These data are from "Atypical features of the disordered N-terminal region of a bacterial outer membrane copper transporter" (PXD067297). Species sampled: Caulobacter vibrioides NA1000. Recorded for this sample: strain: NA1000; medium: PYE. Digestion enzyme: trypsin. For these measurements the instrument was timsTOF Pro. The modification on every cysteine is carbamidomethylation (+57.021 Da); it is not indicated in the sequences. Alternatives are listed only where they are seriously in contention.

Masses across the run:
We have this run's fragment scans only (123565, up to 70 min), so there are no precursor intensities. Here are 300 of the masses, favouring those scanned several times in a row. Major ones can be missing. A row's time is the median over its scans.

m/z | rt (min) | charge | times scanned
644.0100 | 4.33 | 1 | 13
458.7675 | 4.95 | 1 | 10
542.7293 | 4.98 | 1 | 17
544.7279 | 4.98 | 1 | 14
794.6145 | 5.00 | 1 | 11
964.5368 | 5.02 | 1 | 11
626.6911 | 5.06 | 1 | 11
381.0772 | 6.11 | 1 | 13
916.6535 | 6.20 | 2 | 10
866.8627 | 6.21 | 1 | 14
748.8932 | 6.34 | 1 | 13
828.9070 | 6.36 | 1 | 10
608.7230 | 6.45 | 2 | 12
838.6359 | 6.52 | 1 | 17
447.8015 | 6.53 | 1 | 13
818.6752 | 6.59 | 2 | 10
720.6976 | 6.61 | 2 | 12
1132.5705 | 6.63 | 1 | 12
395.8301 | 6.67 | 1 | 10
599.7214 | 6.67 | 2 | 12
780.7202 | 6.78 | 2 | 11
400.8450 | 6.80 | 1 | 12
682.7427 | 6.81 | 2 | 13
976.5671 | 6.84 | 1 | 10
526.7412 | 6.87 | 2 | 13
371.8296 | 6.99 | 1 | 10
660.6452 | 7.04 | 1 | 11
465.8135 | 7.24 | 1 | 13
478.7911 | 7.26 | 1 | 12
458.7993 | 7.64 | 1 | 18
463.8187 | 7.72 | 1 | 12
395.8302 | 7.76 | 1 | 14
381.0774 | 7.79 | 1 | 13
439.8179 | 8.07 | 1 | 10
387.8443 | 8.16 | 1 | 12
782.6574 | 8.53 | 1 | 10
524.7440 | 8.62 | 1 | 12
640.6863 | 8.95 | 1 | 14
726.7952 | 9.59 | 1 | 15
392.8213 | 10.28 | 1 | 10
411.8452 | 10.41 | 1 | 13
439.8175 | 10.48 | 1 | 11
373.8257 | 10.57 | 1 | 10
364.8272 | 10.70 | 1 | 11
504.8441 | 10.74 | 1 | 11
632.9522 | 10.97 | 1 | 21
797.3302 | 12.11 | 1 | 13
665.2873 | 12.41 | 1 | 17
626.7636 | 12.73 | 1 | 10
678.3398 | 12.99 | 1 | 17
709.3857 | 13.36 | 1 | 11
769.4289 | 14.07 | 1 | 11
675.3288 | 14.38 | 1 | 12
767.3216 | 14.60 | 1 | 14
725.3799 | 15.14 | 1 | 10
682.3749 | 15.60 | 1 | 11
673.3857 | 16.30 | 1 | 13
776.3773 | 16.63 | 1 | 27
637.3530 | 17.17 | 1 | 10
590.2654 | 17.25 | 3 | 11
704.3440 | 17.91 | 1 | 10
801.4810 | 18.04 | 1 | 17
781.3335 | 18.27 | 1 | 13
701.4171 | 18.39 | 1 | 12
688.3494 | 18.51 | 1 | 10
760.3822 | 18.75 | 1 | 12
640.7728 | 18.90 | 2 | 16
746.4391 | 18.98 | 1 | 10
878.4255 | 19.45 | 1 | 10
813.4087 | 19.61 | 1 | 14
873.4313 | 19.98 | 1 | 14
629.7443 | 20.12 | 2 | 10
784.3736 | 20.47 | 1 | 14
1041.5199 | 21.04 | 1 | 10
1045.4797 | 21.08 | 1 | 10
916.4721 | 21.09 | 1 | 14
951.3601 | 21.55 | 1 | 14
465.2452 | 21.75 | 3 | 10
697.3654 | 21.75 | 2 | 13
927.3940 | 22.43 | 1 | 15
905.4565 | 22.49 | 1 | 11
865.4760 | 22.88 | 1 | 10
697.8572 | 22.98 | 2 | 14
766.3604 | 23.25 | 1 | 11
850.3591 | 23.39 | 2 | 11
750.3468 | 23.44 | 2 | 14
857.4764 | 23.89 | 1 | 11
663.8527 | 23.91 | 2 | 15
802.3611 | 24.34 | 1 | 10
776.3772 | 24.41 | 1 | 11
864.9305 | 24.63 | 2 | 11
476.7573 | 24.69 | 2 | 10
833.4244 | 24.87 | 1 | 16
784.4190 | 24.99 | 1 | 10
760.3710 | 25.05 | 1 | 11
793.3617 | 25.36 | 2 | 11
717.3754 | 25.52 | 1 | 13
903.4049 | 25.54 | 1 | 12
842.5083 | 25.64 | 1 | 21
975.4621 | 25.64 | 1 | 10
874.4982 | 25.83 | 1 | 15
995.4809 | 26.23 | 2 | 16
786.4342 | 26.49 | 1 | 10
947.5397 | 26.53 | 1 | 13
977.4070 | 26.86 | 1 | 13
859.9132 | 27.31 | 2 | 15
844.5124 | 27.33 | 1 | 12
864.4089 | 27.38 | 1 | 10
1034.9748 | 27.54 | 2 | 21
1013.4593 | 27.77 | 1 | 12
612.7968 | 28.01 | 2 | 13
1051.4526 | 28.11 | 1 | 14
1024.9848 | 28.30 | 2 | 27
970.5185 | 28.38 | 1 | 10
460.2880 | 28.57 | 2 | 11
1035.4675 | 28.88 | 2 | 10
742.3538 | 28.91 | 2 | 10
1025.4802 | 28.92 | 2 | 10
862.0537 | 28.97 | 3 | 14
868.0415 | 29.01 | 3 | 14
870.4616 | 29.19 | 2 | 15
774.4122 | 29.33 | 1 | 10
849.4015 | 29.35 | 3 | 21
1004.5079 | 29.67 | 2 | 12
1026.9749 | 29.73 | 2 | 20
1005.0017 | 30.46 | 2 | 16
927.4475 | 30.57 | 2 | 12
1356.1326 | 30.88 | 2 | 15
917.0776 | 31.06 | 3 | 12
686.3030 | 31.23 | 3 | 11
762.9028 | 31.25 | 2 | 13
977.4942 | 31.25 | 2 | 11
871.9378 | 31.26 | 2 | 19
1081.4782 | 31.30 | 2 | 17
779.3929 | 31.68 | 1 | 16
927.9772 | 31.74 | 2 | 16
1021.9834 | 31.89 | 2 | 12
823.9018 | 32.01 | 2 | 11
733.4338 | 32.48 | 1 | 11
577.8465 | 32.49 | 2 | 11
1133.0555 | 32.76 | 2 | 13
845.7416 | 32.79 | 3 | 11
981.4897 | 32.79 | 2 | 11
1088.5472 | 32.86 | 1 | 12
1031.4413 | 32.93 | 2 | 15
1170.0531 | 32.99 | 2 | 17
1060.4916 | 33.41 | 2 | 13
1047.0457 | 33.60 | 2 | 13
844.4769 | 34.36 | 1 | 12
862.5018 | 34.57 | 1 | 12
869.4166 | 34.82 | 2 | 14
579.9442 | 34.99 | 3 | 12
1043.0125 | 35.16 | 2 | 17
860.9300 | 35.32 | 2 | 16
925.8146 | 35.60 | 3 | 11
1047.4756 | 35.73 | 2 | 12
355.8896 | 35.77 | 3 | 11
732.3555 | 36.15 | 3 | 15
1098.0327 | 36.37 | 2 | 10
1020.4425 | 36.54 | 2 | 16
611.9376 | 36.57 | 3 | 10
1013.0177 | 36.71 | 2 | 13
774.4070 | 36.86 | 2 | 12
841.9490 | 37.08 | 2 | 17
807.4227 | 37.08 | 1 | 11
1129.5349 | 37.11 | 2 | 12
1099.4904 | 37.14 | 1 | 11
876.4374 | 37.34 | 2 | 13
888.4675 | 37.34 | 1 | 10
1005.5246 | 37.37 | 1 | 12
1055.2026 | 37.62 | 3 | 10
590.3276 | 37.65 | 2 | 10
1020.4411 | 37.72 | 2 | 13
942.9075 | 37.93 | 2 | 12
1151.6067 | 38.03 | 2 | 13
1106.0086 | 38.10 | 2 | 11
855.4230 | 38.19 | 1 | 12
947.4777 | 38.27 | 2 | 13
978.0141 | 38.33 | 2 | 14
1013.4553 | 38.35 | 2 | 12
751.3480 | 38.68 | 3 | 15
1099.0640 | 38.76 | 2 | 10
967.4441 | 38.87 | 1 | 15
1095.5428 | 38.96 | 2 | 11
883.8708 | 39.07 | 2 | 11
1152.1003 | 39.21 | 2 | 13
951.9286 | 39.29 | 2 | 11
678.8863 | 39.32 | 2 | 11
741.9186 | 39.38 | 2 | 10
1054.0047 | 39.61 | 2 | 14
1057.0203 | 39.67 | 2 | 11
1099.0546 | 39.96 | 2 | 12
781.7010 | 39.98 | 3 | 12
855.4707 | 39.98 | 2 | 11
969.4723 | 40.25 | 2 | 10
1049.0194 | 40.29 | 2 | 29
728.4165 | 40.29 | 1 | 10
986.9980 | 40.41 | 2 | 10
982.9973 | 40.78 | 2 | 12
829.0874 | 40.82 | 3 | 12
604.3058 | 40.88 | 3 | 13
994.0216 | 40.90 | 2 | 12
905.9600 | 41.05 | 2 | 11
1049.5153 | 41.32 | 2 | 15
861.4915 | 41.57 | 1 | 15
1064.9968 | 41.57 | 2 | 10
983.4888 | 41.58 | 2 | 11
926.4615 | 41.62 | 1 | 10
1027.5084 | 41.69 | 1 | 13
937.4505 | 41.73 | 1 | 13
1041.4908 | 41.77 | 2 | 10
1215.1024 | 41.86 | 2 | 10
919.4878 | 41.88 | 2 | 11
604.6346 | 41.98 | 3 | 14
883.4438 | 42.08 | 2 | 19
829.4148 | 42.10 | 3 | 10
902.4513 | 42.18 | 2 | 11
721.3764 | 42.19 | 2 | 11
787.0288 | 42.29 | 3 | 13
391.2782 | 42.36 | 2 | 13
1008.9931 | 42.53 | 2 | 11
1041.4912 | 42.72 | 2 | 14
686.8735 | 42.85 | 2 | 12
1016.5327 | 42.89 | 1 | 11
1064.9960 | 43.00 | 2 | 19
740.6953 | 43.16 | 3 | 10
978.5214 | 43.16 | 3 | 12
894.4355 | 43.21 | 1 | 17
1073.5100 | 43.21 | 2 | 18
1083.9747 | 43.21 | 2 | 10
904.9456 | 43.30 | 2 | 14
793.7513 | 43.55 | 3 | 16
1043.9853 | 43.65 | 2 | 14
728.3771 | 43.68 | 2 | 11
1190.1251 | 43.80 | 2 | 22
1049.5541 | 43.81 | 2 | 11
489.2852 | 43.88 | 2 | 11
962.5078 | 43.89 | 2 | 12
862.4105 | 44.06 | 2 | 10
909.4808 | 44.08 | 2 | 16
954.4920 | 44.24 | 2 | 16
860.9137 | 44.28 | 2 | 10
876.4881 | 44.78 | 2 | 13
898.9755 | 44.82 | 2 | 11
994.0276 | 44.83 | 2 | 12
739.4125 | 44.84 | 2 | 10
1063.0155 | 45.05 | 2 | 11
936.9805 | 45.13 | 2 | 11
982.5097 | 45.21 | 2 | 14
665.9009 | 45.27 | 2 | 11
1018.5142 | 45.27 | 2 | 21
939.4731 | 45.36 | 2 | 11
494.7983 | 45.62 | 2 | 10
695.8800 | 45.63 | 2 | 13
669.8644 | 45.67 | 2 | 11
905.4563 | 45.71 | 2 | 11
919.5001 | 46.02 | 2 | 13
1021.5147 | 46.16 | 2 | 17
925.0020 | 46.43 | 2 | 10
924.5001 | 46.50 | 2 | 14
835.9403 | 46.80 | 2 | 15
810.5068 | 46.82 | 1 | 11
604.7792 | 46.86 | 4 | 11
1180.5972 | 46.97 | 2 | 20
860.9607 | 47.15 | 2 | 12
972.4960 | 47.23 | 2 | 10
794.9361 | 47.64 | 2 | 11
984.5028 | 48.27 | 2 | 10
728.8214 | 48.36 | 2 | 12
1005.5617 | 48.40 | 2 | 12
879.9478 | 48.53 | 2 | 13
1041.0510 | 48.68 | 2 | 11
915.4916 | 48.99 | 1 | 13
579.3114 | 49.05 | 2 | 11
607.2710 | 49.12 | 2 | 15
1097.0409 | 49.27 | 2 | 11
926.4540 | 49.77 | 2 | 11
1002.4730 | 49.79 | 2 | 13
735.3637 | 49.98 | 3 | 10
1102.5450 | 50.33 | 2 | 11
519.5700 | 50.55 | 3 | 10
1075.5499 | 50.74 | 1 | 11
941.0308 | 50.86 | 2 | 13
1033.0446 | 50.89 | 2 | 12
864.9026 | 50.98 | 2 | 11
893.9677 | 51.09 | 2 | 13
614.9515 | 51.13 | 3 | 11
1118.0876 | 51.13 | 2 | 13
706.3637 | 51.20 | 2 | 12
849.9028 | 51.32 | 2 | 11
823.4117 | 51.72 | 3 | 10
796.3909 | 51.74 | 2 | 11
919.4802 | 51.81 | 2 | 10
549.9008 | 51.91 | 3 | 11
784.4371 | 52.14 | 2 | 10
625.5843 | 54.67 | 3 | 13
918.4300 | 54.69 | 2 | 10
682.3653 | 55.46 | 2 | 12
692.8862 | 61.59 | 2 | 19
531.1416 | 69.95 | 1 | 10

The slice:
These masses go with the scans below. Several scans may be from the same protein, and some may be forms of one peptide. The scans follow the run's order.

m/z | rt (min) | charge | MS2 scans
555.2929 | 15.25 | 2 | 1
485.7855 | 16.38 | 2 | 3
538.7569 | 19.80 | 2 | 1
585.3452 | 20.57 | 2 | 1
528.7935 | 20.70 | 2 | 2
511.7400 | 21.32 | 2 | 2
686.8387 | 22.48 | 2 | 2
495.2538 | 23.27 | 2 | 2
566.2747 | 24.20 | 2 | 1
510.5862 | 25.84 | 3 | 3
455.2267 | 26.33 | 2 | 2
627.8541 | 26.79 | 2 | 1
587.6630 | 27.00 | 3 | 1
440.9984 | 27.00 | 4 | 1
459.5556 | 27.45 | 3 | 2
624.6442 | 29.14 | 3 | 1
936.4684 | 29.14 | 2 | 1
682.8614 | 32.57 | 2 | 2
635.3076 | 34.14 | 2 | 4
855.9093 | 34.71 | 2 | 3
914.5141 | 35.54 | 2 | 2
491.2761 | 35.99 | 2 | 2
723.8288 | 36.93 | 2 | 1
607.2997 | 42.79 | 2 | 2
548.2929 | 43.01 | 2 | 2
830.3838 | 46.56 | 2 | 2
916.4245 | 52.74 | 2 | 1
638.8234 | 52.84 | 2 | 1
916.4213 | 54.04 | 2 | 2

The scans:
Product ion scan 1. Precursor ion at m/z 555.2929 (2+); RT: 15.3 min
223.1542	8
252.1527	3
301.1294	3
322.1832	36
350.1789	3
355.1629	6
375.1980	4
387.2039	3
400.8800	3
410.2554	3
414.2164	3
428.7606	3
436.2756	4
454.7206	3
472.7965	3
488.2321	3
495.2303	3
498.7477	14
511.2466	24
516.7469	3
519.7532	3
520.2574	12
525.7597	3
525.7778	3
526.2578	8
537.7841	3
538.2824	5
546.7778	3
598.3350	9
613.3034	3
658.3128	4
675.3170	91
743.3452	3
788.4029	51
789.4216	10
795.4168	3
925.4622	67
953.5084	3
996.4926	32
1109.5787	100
Interpreted peaks: 375.1980 (y3) | 675.3170 (y5) | 788.4029 (y6) | 925.4622 (y7) | 996.4926 (y8) | 498.7477 (y8++) | 322.1832 (b3) | 598.3350 (b5) | 495.2303 (y4-NH3) | 454.7206 (y7-NH3++) | 546.7778 (prec-NH3++) | 1109.5787 (prec) | 301.1294 (internal-YH)
Interpretation: LAHIYHAER 99%
Source protein: Guanylate kinase (gmk, Q9A7N9)

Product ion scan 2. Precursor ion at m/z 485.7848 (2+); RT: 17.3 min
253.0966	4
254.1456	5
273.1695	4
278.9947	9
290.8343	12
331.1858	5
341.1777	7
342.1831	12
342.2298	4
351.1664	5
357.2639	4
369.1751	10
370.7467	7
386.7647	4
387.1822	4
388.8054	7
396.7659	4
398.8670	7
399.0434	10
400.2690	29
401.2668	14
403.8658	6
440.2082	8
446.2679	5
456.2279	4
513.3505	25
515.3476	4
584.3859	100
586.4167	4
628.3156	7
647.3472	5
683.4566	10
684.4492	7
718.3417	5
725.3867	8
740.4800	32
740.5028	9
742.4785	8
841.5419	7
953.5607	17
Interpreted peaks: 400.2690 (y3) | 513.3505 (y4) | 584.3859 (y5) | 683.4566 (y6) | 342.2298 (y6++) | 740.4800 (y7) | 370.7467 (y7++) | 841.5419 (y8) | 387.1822 (b4) | 369.1751 (b4-H2O) | 440.2082 (b5-H2O)
Interpretation: ETGVALKPR 99%
Source protein: MutT/nudix family phosphohydrolase (CCNA_02541, A0A0H3CA18)

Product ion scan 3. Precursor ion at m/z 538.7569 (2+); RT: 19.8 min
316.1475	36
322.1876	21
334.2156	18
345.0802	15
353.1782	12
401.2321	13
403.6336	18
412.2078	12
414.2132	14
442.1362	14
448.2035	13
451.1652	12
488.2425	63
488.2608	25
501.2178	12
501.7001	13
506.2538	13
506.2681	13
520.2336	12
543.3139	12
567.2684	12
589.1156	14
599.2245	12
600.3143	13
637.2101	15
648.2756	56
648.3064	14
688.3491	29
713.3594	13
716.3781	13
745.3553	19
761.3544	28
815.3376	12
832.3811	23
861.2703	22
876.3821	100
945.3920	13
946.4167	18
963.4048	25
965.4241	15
Interpreted peaks: 488.2425 (y4) | 648.2756 (y5) | 761.3544 (y6) | 876.3821 (y7) | 963.4048 (y8) | 316.1475 (b3) | 501.2178 (internal-CPSR)
Interpretation: ISDLCPSRE 99%
Source protein: Endonuclease III (nth, A0A0H3CCN1)

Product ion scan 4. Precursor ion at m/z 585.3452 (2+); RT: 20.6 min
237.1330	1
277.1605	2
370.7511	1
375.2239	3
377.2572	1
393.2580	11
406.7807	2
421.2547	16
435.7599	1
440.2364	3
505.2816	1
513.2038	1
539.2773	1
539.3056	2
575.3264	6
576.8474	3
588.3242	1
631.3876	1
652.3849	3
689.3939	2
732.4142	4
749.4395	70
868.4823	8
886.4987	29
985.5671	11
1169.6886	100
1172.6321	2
Interpreted peaks: 440.2364 (y4) | 539.3056 (y5) | 652.3849 (y6) | 749.4395 (y7) | 375.2239 (y7++) | 886.4987 (y8) | 985.5671 (y9) | 421.2547 (b4) | 631.3876 (b6) | 732.4142 (y7-NH3) | 393.2580 (a4) | 1169.6886 (prec) | 237.1330 (internal-VH) | 575.3264 (internal-PLVGAH)
Interpretation: AIVHPLVGAHR 99%
Source protein: Dephospho-CoA kinase (coaE, P58100)

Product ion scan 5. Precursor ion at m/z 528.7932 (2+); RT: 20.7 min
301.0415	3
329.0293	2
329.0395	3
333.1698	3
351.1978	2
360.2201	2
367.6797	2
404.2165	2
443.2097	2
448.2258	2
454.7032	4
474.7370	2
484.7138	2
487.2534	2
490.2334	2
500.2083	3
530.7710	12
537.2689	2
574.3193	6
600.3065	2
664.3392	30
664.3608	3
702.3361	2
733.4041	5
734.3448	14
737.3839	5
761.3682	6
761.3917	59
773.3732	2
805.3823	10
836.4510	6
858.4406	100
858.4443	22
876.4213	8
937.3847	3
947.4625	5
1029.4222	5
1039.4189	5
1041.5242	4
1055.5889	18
Interpreted peaks: 664.3392 (y5) | 761.3917 (y6) | 858.4443 (y7) | 490.2334 (internal-PYQT)
Interpretation: VVPPPYQTR 90%
Source protein: Endonuclease III (nth, A0A0H3CCN1)

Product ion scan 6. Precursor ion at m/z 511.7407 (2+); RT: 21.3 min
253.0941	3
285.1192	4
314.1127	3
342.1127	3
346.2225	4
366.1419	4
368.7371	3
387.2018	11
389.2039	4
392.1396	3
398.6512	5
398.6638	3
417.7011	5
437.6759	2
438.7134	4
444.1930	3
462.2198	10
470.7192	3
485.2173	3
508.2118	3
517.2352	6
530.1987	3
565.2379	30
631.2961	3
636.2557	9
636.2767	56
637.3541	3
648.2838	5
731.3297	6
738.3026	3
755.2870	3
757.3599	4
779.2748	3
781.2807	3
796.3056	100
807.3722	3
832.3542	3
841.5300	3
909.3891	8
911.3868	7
Interpreted peaks: 508.2118 (y4) | 565.2379 (y5) | 636.2767 (y6) | 796.3056 (y7) | 398.6512 (y7++) | 909.3891 (y8) | 387.2018 (b3) | 779.2748 (y7-NH3)
Interpretation: LICAGMSDR 99%
Source protein: Alkanesulfonate monooxygenase (CCNA_01227, A0A0H3C8Y1)

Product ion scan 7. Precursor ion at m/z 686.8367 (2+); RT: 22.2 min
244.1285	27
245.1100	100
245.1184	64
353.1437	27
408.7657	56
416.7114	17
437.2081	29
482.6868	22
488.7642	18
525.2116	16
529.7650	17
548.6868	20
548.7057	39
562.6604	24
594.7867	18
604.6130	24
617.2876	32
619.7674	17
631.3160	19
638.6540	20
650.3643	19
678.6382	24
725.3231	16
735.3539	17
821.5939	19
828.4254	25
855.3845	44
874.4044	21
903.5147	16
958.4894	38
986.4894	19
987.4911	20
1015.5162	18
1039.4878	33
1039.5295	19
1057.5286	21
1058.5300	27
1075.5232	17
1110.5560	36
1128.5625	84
Interpreted peaks: 245.1100 (y2) | 617.2876 (b7) | 986.4894 (b10) | 1057.5286 (b11) | 1128.5625 (b12) | 1110.5560 (b12-H2O) | 958.4894 (a10) | 987.4911 (b10 13C) | 1058.5300 (b11 13C)
Interpretation: AGATTNTQQLAAPE 80%
Source protein: Pyrimidine monooxygenase RutA (rutA, B8H1Q4), if the peptide is right

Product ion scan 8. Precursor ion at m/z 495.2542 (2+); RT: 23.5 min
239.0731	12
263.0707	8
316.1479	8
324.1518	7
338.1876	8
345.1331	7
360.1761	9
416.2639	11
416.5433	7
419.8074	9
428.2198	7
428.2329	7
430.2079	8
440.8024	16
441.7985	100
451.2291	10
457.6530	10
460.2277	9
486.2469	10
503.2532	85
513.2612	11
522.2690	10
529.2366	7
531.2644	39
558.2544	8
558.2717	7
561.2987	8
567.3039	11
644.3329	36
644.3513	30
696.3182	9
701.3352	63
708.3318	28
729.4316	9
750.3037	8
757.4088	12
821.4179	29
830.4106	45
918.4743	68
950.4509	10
Interpreted peaks: 561.2987 (y5) | 708.3318 (y6) | 821.4179 (y7) | 918.4743 (y8) | 644.3329 (y6-CH4SO) | 451.2291 (y8-NH3++) | 486.2469 (prec-H2O++)
Interpretation: APIM[+15.9949]DALSR 98%
Source protein: Guanylate kinase (gmk, Q9A7N9)

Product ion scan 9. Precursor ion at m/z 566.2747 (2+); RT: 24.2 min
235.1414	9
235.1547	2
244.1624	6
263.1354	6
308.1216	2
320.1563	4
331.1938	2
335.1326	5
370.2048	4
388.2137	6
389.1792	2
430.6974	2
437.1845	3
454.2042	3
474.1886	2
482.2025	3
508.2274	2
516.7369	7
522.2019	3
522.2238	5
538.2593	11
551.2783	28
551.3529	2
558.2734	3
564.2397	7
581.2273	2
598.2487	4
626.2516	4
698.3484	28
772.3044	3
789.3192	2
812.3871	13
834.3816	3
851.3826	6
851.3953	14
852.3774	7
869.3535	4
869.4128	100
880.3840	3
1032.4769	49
Interpreted peaks: 244.1624 (y2) | 331.1938 (y3) | 388.2137 (y4) | 551.2783 (y5) | 698.3484 (y6) | 812.3871 (y7) | 869.4128 (y8) | 1032.4769 (y9) | 516.7369 (y9++) | 263.1354 (b2) | 320.1563 (b3) | 370.2048 (y4-H2O) | 851.3953 (y8-H2O) | 852.3774 (y8-NH3) | 508.2274 (y9-NH3++) | 564.2397 (b5-NH3) | 235.1414 (a2) | 308.1216 (internal-YGS) | 335.1326 (internal-YGN)
Interpretation: VYGNFYGSPK 99%
Source protein: Guanylate kinase (gmk, Q9A7N9)

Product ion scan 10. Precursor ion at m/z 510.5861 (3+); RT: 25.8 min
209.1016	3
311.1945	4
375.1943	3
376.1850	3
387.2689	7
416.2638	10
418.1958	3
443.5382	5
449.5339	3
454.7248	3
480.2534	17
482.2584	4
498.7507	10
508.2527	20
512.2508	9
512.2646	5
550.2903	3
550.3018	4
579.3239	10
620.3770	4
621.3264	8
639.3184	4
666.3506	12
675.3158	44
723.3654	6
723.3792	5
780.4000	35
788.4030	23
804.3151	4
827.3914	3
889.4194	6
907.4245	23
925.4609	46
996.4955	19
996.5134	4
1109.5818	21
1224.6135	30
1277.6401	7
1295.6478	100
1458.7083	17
Compared with scan 1, this peptide measures about 420.17 Da heavier. The peaks in common include that scan's y3, y5, y6, y7, y8 and y8++.
Interpreted peaks: 375.1943 (y3) | 512.2508 (y4) | 675.3158 (y5) | 788.4030 (y6) | 925.4609 (y7) | 996.4955 (y8) | 498.7507 (y8++) | 1109.5818 (y9) | 1224.6135 (y10) | 1295.6478 (y11) | 1458.7083 (y12) | 454.7248 (y7-NH3++) | 1277.6401 (y11-H2O) | 639.3184 (y11-H2O++) | 209.1016 (internal-AH)
Interpretation: AYADLAHIYHAER 99%
Source protein: Guanylate kinase (gmk, Q9A7N9)

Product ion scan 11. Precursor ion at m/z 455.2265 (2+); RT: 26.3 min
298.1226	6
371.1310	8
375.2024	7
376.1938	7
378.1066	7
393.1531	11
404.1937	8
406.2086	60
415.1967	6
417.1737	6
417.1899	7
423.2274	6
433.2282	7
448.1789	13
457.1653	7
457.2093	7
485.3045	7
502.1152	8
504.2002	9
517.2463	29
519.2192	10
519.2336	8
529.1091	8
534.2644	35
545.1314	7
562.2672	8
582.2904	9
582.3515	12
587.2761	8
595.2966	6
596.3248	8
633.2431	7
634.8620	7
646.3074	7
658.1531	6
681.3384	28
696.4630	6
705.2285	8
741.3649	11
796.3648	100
Interpreted peaks: 406.2086 (y4) | 534.2644 (y5) | 681.3384 (y6) | 796.3648 (y7) | 376.1938 (b3) | 517.2463 (y5-NH3) | 404.1937 (internal-FQGA) | 448.1789 (internal-DFQG)
Interpretation: IDFQGAMK 98%
Source protein: Guanylate kinase (gmk, Q9A7N9)

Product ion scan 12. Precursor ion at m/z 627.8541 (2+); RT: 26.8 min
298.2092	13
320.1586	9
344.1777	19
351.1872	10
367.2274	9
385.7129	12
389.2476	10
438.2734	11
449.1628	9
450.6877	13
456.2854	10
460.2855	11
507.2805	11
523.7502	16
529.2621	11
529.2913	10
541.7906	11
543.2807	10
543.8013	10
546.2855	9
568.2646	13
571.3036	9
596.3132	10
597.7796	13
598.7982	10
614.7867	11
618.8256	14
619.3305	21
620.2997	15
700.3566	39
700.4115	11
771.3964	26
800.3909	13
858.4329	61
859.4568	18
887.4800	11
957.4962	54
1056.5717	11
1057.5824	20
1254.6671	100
Interpreted peaks: 700.3566 (y6) | 771.3964 (y7) | 858.4329 (y8) | 957.4962 (y9) | 1056.5717 (y10) | 298.2092 (b3)
Interpretation: VVVVSAPAEVQ[+0.9840]R 85%
Source protein: Dephospho-CoA kinase (coaE, P58100)

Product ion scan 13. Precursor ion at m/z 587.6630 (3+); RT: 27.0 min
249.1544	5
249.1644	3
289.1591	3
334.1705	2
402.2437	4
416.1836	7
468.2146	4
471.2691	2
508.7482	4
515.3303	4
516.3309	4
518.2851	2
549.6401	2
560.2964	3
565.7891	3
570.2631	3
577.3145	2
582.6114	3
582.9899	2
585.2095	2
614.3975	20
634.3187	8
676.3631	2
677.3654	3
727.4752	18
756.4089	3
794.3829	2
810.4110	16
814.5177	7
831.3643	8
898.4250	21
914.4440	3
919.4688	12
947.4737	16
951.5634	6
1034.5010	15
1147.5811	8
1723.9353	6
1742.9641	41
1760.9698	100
Interpreted peaks: 289.1591 (y2) | 402.2437 (y3) | 515.3303 (y4) | 614.3975 (y5) | 727.4752 (y6) | 814.5177 (y7) | 951.5634 (y8) | 676.3631 (y12++) | 810.4110 (b8) | 947.4737 (b9) | 1034.5010 (b10) | 1147.5811 (b11) | 577.3145 (b6-NH3) | 677.3654 (b7-H2O) | 508.7482 (b10-H2O++) | 565.7891 (b11-NH3++) | 919.4688 (a9) | 1760.9698 (prec)
Interpretation: VGPRPSTDHSLVLLNR 99%
Source protein: Uncharacterized protein (CCNA_00318, A0A0H3C499)

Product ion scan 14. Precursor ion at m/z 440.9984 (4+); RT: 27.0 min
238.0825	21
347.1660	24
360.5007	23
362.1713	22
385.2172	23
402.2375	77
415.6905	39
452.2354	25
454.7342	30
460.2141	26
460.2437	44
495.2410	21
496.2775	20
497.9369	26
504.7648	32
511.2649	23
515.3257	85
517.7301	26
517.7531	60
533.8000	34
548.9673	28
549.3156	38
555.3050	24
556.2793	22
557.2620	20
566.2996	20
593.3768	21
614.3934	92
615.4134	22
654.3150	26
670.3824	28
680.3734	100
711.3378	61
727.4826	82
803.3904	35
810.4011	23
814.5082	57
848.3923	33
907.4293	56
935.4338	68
The same neutral mass as scan 13, at another charge and at about the same time. The peaks in common include that scan's b8, y3, y4, y5, y6 and y7.
Interpreted peaks: 402.2375 (y3) | 515.3257 (y4) | 614.3934 (y5) | 727.4826 (y6) | 814.5082 (y7) | 533.8000 (y9++) | 810.4011 (b8) | 517.7531 (b10++) | 680.3734 (b13++) | 385.2172 (y3-NH3) | 654.3150 (internal-PRPSTD)
Interpretation: VGPRPSTDHSLVLLNR 90%
Source protein: Uncharacterized protein (CCNA_00318, A0A0H3C499)

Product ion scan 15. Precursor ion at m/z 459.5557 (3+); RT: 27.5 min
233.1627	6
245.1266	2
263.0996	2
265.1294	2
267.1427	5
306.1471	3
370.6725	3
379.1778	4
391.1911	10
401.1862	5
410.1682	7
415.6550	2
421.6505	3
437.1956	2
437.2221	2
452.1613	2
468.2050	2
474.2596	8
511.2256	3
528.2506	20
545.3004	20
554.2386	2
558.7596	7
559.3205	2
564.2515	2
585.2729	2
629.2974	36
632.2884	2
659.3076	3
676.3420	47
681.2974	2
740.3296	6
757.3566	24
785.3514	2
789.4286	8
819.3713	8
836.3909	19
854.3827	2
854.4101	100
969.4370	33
Interpreted peaks: 391.1911 (y3) | 528.2506 (y4) | 629.2974 (y5) | 757.3566 (y6) | 379.1778 (y6++) | 854.4101 (y7) | 969.4370 (y8) | 558.7596 (y9++) | 632.2884 (y10++) | 511.2256 (y4-NH3) | 306.1471 (y5-H2O++) | 740.3296 (y6-NH3) | 370.6725 (y6-NH3++) | 836.3909 (y7-H2O) | 233.1627 (a2) | 263.0996 (internal-FD) | 410.1682 (internal-FFD)
Interpretation: IFFDPQTHTDR 99%
Source protein: Adenine deaminase (CCNA_03284, B8H3Z4)

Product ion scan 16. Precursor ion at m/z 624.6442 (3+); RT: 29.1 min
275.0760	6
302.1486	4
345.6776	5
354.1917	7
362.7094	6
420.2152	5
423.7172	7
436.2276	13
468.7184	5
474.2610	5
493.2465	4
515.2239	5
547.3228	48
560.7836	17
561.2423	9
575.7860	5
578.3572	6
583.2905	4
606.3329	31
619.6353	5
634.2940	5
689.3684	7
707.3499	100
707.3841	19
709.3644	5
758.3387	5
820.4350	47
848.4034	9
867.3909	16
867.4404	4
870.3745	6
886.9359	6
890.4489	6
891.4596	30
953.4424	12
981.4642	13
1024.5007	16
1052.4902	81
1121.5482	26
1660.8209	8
Interpreted peaks: 547.3228 (y5) | 707.3499 (y6) | 820.4350 (y7) | 891.4596 (y8) | 886.9359 (y16++) | 436.2276 (b4) | 493.2465 (b5) | 606.3329 (b6) | 707.3841 (b7) | 354.1917 (b7++) | 981.4642 (b9) | 1052.4902 (b10) | 583.2905 (b11++) | 689.3684 (b7-H2O) | 345.6776 (b7-NH3++) | 1024.5007 (a10) | 302.1486 (internal-PGF)
Interpretation: VAQHGITCNAICPGFVK 99%
Source protein: D-xylose 1-dehydrogenase (CCNA_03495, A0A0H3CDF4)

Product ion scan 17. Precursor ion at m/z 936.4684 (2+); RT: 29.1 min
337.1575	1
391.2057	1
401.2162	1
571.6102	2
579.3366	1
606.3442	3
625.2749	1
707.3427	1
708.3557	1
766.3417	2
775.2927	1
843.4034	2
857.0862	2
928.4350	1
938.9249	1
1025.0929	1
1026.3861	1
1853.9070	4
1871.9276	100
Interpreted peaks: 707.3427 (y6) | 606.3442 (b6) | 1871.9276 (prec)
Interpretation: VAQHGITCNAICPGFVK 60%
Source protein: D-xylose 1-dehydrogenase (CCNA_03495, A0A0H3CDF4), if the peptide is right

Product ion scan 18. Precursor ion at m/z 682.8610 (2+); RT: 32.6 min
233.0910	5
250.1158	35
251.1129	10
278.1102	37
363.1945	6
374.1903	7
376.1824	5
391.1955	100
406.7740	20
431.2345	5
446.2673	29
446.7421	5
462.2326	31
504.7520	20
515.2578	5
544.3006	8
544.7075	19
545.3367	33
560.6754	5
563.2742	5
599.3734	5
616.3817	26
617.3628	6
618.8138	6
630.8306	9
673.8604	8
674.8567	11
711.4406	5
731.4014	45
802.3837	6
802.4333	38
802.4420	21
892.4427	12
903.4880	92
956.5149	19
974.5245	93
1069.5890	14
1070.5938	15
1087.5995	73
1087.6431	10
Interpreted peaks: 446.2673 (y4) | 545.3367 (y5) | 616.3817 (y6) | 731.4014 (y7) | 802.4420 (y8) | 903.4880 (y9) | 974.5245 (y10) | 1087.5995 (y11) | 544.3006 (y11++) | 278.1102 (b2) | 391.1955 (b3) | 462.2326 (b4) | 563.2742 (b5) | 956.5149 (y10-H2O) | 1069.5890 (y11-H2O) | 1070.5938 (y11-NH3) | 802.3837 (b8-H2O) | 250.1158 (a2) | 363.1945 (a3) | 673.8604 (prec-H2O++)
Interpretation: NYLATADAVGLTR 99%
Source protein: Adenine deaminase (CCNA_03284, B8H3Z4)

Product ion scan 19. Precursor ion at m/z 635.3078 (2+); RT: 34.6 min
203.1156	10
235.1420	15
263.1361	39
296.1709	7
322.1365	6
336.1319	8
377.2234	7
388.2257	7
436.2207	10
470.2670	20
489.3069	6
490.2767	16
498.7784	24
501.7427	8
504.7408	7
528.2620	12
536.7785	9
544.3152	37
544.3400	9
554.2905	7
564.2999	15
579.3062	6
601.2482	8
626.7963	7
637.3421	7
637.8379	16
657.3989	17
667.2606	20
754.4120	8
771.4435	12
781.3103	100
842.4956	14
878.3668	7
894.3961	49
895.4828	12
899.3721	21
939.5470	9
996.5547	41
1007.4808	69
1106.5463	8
Interpreted peaks: 667.2606 (y5) | 781.3103 (y6) | 894.3961 (y7) | 1007.4808 (y8) | 1106.5463 (y9) | 263.1361 (b2) | 489.3069 (b4) | 235.1420 (a2) | 626.7963 (prec-NH3++)
Interpretation: YVILNDDFDR 99%
Source protein: Guanylate kinase (gmk, Q9A7N9)

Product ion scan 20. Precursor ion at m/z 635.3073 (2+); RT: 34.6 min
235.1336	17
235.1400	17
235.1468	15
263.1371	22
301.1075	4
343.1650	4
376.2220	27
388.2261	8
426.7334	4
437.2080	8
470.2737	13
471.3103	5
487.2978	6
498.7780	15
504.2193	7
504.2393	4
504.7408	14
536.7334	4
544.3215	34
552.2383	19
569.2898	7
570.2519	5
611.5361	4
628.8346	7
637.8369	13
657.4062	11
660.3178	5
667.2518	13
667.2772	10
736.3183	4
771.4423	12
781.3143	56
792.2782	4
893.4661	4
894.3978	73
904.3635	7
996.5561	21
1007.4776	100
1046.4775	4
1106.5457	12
Same precursor as scan 19 and at about the same time. Shared peaks include that scan's b2, y6, y7, y8 and y9.
Interpreted peaks: 437.2080 (y3) | 552.2383 (y4) | 667.2772 (y5) | 781.3143 (y6) | 894.3978 (y7) | 1007.4776 (y8) | 504.2393 (y8++) | 1106.5457 (y9) | 263.1371 (b2) | 376.2220 (b3) | 235.1468 (a2)
Interpretation: YVILNDDFDR 99%
Source protein: Guanylate kinase (gmk, Q9A7N9)

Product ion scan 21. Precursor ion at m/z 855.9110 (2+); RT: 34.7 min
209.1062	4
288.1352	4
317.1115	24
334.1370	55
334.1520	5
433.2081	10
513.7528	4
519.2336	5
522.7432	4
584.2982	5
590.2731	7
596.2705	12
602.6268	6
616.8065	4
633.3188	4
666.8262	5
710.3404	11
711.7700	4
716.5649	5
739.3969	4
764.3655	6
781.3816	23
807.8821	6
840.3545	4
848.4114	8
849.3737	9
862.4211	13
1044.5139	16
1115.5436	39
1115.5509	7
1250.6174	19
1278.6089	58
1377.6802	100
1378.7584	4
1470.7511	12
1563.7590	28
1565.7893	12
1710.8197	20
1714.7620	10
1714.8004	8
Interpreted peaks: 334.1370 (y2) | 433.2081 (y3) | 596.2705 (y4) | 764.3655 (y6) | 1044.5139 (b11) | 1115.5509 (b12) | 1278.6089 (b13) | 1377.6802 (b14) | 1563.7590 (b15) | 513.7528 (b11-H2O++) | 1250.6174 (a13) | 1710.8197 (prec)
Interpretation: VVAHAGEEGPPAYVWE 85%
Source protein: Adenine deaminase (CCNA_03284, B8H3Z4)

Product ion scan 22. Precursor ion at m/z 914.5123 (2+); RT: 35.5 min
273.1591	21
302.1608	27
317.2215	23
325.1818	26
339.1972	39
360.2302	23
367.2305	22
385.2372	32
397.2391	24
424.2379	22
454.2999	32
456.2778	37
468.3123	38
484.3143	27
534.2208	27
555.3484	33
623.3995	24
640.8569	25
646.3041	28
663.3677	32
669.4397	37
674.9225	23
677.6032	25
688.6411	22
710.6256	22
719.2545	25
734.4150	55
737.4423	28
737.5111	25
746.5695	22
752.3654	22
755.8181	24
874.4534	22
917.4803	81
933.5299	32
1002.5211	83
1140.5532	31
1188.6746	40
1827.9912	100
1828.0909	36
Interpreted peaks: 360.2302 (y3) | 874.4534 (y8) | 1002.5211 (y9) | 385.2372 (b4) | 484.3143 (b5) | 555.3484 (b6) | 367.2305 (b4-H2O) | 737.4423 (b8-H2O)
Interpretation: LVTAVALSAQATDVQVNK 80%
Source protein: Endonuclease III (nth, A0A0H3CCN1), if the peptide is right

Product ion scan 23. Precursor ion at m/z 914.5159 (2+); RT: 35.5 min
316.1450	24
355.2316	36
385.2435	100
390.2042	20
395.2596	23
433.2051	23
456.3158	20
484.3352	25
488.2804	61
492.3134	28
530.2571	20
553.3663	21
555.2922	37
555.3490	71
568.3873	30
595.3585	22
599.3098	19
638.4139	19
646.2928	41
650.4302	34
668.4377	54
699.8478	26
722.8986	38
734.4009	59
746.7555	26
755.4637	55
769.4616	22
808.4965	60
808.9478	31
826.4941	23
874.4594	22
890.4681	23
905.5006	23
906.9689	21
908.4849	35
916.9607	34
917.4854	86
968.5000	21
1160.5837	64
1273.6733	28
Interpreted peaks: 488.2804 (y4) | 874.4594 (y8) | 1160.5837 (y11) | 1273.6733 (y12) | 385.2435 (b4) | 555.3490 (b6) | 668.4377 (b7) | 755.4637 (b8) | 826.4941 (b9) | 808.4965 (b9-H2O) | 905.5006 (prec-H2O++) | 355.2316 (internal-AVAL)
Interpretation: LVTAVALSAQATDVQVNK 85%
Source protein: Endonuclease III (nth, A0A0H3CCN1)

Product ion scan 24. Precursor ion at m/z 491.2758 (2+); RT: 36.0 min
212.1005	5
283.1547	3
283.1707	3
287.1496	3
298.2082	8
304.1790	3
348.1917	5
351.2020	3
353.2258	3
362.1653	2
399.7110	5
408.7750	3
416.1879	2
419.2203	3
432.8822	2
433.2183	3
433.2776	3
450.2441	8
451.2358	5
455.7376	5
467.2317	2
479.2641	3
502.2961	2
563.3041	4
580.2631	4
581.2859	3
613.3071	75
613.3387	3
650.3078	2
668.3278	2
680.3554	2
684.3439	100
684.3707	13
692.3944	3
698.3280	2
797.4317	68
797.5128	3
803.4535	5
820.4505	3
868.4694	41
Interpreted peaks: 450.2441 (y3) | 613.3071 (y4) | 684.3439 (y5) | 797.4317 (y6) | 868.4694 (y7) | 298.2082 (b3) | 433.2183 (y3-NH3) | 348.1917 (internal-LAY)
Interpretation: LALAYFQR 99%
Source protein: Adenine deaminase (CCNA_03284, B8H3Z4)

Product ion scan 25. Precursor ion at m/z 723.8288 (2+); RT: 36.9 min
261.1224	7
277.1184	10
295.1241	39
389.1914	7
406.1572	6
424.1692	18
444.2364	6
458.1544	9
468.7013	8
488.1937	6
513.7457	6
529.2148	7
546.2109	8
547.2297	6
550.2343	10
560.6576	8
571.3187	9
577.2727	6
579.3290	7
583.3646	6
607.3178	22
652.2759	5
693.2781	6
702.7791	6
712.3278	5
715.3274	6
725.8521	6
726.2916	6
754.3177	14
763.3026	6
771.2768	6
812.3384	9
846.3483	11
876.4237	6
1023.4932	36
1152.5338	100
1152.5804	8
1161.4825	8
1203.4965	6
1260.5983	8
Interpreted peaks: 295.1241 (y2) | 424.1692 (y3) | 1260.5983 (y11) | 607.3178 (b6) | 876.4237 (b9) | 1023.4932 (b10) | 1152.5338 (b11) | 277.1184 (y2-H2O) | 406.1572 (y3-H2O) | 579.3290 (a6) | 715.3274 (prec-NH3++)
Interpretation: GEVIAHPDGFEFE 80%
Source protein: Magnesium and cobalt efflux protein CorC (corC, A0A0H3C4D4), if the peptide is right

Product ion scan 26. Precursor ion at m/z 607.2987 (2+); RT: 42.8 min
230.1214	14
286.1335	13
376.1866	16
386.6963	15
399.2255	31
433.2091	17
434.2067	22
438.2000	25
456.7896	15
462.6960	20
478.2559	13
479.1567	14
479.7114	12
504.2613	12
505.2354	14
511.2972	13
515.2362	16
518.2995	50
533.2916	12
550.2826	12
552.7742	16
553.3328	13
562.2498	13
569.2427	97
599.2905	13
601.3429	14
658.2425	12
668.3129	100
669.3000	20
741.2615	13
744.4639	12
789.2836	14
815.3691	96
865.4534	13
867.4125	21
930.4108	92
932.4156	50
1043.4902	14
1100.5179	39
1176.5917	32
Interpreted peaks: 438.2000 (y4) | 569.2427 (y5) | 668.3129 (y6) | 815.3691 (y7) | 930.4108 (y8) | 1043.4902 (y9) | 1100.5179 (y10) | 399.2255 (b4) | 376.1866 (internal-LDF) | 433.2091 (internal-GLDF)
Interpretation: IGLDFVMSM[+15.9949]GK 95%
Source protein: Alkanesulfonate monooxygenase (CCNA_01227, A0A0H3C8Y1)

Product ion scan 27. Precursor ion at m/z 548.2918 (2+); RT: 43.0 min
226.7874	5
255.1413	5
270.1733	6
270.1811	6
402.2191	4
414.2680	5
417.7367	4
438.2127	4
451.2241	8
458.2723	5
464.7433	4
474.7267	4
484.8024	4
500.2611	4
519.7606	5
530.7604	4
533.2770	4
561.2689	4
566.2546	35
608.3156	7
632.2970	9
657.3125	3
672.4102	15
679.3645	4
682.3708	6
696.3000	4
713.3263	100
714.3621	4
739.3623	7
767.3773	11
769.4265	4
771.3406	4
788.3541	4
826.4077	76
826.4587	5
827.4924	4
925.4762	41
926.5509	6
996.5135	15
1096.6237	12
Interpreted peaks: 451.2241 (y3) | 566.2546 (y4) | 713.3263 (y5) | 826.4077 (y6) | 925.4762 (y7) | 996.5135 (y8) | 270.1811 (b3) | 696.3000 (y5-NH3)
Interpretation: VAVLFDRFE 99%
Source protein: Endonuclease III (nth, A0A0H3CCN1)

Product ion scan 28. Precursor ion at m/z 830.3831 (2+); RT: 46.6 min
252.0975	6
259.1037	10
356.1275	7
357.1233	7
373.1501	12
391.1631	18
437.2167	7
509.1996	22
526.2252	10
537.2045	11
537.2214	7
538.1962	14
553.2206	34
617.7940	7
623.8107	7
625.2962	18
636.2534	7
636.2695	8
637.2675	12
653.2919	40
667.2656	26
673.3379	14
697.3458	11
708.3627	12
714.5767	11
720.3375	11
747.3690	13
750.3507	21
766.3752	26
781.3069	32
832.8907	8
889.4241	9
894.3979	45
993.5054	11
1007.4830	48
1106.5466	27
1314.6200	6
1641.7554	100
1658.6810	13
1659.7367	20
Compared with scan 19, the neutral mass is about 390.15 Da heavier. Recurring here: scan 19's y5, y6, y7, y8 and y9. Shifted by that mass: scan 19's b2 to 653.2919 (b5 here).
Interpreted peaks: 437.2167 (y3) | 667.2656 (y5) | 781.3069 (y6) | 894.3979 (y7) | 1007.4830 (y8) | 1106.5466 (y9) | 391.1631 (b3) | 653.2919 (b5) | 766.3752 (b6) | 993.5054 (b8) | 259.1037 (b2-NH3) | 373.1501 (b3-H2O) | 537.2045 (b4-NH3) | 636.2695 (b5-NH3) | 625.2962 (a5)
Interpretation: QFDYVILNDDFDR 99%
Source protein: Guanylate kinase (gmk, Q9A7N9)

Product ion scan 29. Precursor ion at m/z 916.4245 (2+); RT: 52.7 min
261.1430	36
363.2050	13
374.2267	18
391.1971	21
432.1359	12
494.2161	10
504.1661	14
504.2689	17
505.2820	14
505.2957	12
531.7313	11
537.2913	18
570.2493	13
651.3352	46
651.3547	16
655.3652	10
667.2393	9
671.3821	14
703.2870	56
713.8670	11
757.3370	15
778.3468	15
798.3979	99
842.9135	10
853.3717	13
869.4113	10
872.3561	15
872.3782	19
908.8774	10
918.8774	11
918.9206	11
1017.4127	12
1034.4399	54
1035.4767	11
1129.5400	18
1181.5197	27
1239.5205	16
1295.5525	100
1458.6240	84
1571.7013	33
Interpreted peaks: 261.1430 (y2) | 374.2267 (y3) | 537.2913 (y4) | 651.3352 (y6) | 798.3979 (y7) | 1129.5400 (y10) | 703.2870 (b7) | 1034.4399 (b10) | 1181.5197 (b11) | 1295.5525 (b13) | 1458.6240 (b14) | 1571.7013 (b15) | 570.2493 (b6-H2O) | 853.3717 (b9-H2O) | 1017.4127 (b10-NH3) | 391.1971 (internal-GGYL) | 432.1359 (internal-NSDD)
Interpretation: ATVNSDDPAYFGGYLLE 90%
Source protein: Adenine deaminase (CCNA_03284, B8H3Z4)

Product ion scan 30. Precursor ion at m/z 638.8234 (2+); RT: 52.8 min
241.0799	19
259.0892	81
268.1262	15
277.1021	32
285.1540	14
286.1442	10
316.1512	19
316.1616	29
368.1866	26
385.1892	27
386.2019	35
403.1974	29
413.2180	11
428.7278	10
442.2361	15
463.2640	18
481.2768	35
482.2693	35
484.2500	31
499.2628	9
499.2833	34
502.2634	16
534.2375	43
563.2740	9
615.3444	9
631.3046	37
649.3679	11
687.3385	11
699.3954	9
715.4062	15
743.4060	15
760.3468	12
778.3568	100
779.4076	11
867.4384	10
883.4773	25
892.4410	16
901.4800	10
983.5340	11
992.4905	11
Interpreted peaks: 277.1021 (y2) | 534.2375 (y5) | 778.3568 (y7) | 992.4905 (y9) | 285.1540 (b3) | 386.2019 (b4) | 499.2833 (b5) | 743.4060 (b7) | 901.4800 (b9) | 259.0892 (y2-H2O) | 760.3468 (y7-H2O) | 268.1262 (b3-NH3) | 368.1866 (b4-H2O) | 481.2768 (b5-H2O) | 715.4062 (a7) | 316.1512 (internal-SVE) | 316.1616 (internal-PFA) | 403.1974 (internal-PFAS) | 502.2634 (internal-PFASV) | 631.3046 (internal-PFASVE)
Interpretation: NGITLPFASVEE 99%
Source protein: Adenine deaminase (CCNA_03284, B8H3Z4)

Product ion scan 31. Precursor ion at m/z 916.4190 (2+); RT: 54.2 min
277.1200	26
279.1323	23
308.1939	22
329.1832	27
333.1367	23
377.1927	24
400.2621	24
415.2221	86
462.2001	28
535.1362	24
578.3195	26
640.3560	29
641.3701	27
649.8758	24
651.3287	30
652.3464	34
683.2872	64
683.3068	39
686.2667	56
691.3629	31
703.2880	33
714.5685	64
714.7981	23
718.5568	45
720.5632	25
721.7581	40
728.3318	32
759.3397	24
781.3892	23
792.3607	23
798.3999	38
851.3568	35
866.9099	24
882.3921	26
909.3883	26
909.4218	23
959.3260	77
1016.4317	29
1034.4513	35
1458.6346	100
The same precursor as scan 29. Recurring here: that scan's b7, b10, b14, y6 and y7.
Interpreted peaks: 651.3287 (y6) | 798.3999 (y7) | 703.2880 (b7) | 1034.4513 (b10) | 1458.6346 (b14) | 686.2667 (b7-NH3) | 1016.4317 (b10-H2O)
Interpretation: ATVNSDDPAYFGGYLLE 90%
Source protein: Adenine deaminase (CCNA_03284, B8H3Z4)

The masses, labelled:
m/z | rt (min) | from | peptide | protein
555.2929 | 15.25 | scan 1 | LAHIYHAER | gmk
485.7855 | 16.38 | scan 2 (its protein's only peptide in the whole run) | ETGVALKPR | MutT/nudix family phosphohydrolase (A0A0H3CA18) (rests on one peptide)
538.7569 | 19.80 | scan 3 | ISDLCPSRE | nth
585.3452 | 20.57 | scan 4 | AIVHPLVGAHR | coaE
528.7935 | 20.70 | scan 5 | VVPPPYQTR | nth
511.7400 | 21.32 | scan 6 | LICAGMSDR | Alkanesulfonate monooxygenase (A0A0H3C8Y1)
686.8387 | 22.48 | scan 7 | AGATTNTQQLAAPE (uncertain) | rutA, if the peptide is right
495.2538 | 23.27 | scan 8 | APIM[+15.9949]DALSR | gmk
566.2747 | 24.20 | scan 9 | VYGNFYGSPK | gmk
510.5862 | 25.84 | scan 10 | AYADLAHIYHAER | gmk
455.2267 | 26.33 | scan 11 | IDFQGAMK | gmk
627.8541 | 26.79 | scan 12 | VVVVSAPAEVQ[+0.9840]R | coaE
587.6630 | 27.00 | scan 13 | VGPRPSTDHSLVLLNR | Uncharacterized protein (A0A0H3C499)
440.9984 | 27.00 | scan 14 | VGPRPSTDHSLVLLNR | Uncharacterized protein (A0A0H3C499)
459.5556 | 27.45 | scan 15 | IFFDPQTHTDR | CCNA_03284
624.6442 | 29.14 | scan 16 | VAQHGITCNAICPGFVK | D-xylose 1-dehydrogenase (A0A0H3CDF4)
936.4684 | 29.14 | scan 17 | VAQHGITCNAICPGFVK (uncertain) | D-xylose 1-dehydrogenase (A0A0H3CDF4), if the peptide is right
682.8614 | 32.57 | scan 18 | NYLATADAVGLTR | CCNA_03284
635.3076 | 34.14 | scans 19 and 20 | YVILNDDFDR | gmk
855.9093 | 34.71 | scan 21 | VVAHAGEEGPPAYVWE | CCNA_03284
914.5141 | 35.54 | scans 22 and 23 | LVTAVALSAQATDVQVNK | nth
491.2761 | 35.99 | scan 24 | LALAYFQR | CCNA_03284
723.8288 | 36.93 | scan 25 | GEVIAHPDGFEFE (uncertain) | corC, if the peptide is right
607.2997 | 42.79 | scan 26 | IGLDFVMSM[+15.9949]GK | Alkanesulfonate monooxygenase (A0A0H3C8Y1)
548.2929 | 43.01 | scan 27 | VAVLFDRFE | nth
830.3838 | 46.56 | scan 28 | QFDYVILNDDFDR | gmk
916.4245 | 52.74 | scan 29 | ATVNSDDPAYFGGYLLE | CCNA_03284
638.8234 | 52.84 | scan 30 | NGITLPFASVEE | CCNA_03284
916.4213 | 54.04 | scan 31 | ATVNSDDPAYFGGYLLE | CCNA_03284

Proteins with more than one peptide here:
- Scans 1, 8, 9, 10, 11, 19, 20 and 28: 7 peptides of Guanylate kinase (gmk, Q9A7N9). These scans cover residues 81-99, 107-114 and 167-192 of its 213 residues.
- Scans 3, 5, 23 and 27: 4 peptides of Endonuclease III (nth, A0A0H3CCN1). These scans cover residues 35-43, 61-78, 195-203 and 228-236 of its 241 residues. Scan 22 may belong here too.
- Scans 4 and 12: 2 peptides of Dephospho-CoA kinase (coaE, P58100). These scans cover residues 83-93 and 127-138 of its 199 residues.
- Scans 6 and 26: 2 peptides of Alkanesulfonate monooxygenase (CCNA_01227, A0A0H3C8Y1). These scans cover residues 49-59 and 195-203 of its 355 residues.
- Scans 15, 18, 21, 24, 29, 30 and 31: 6 peptides of Adenine deaminase (CCNA_03284, B8H3Z4). These scans cover residues 43-54, 87-94, 105-115, 201-216 and 280-309 of its 344 residues.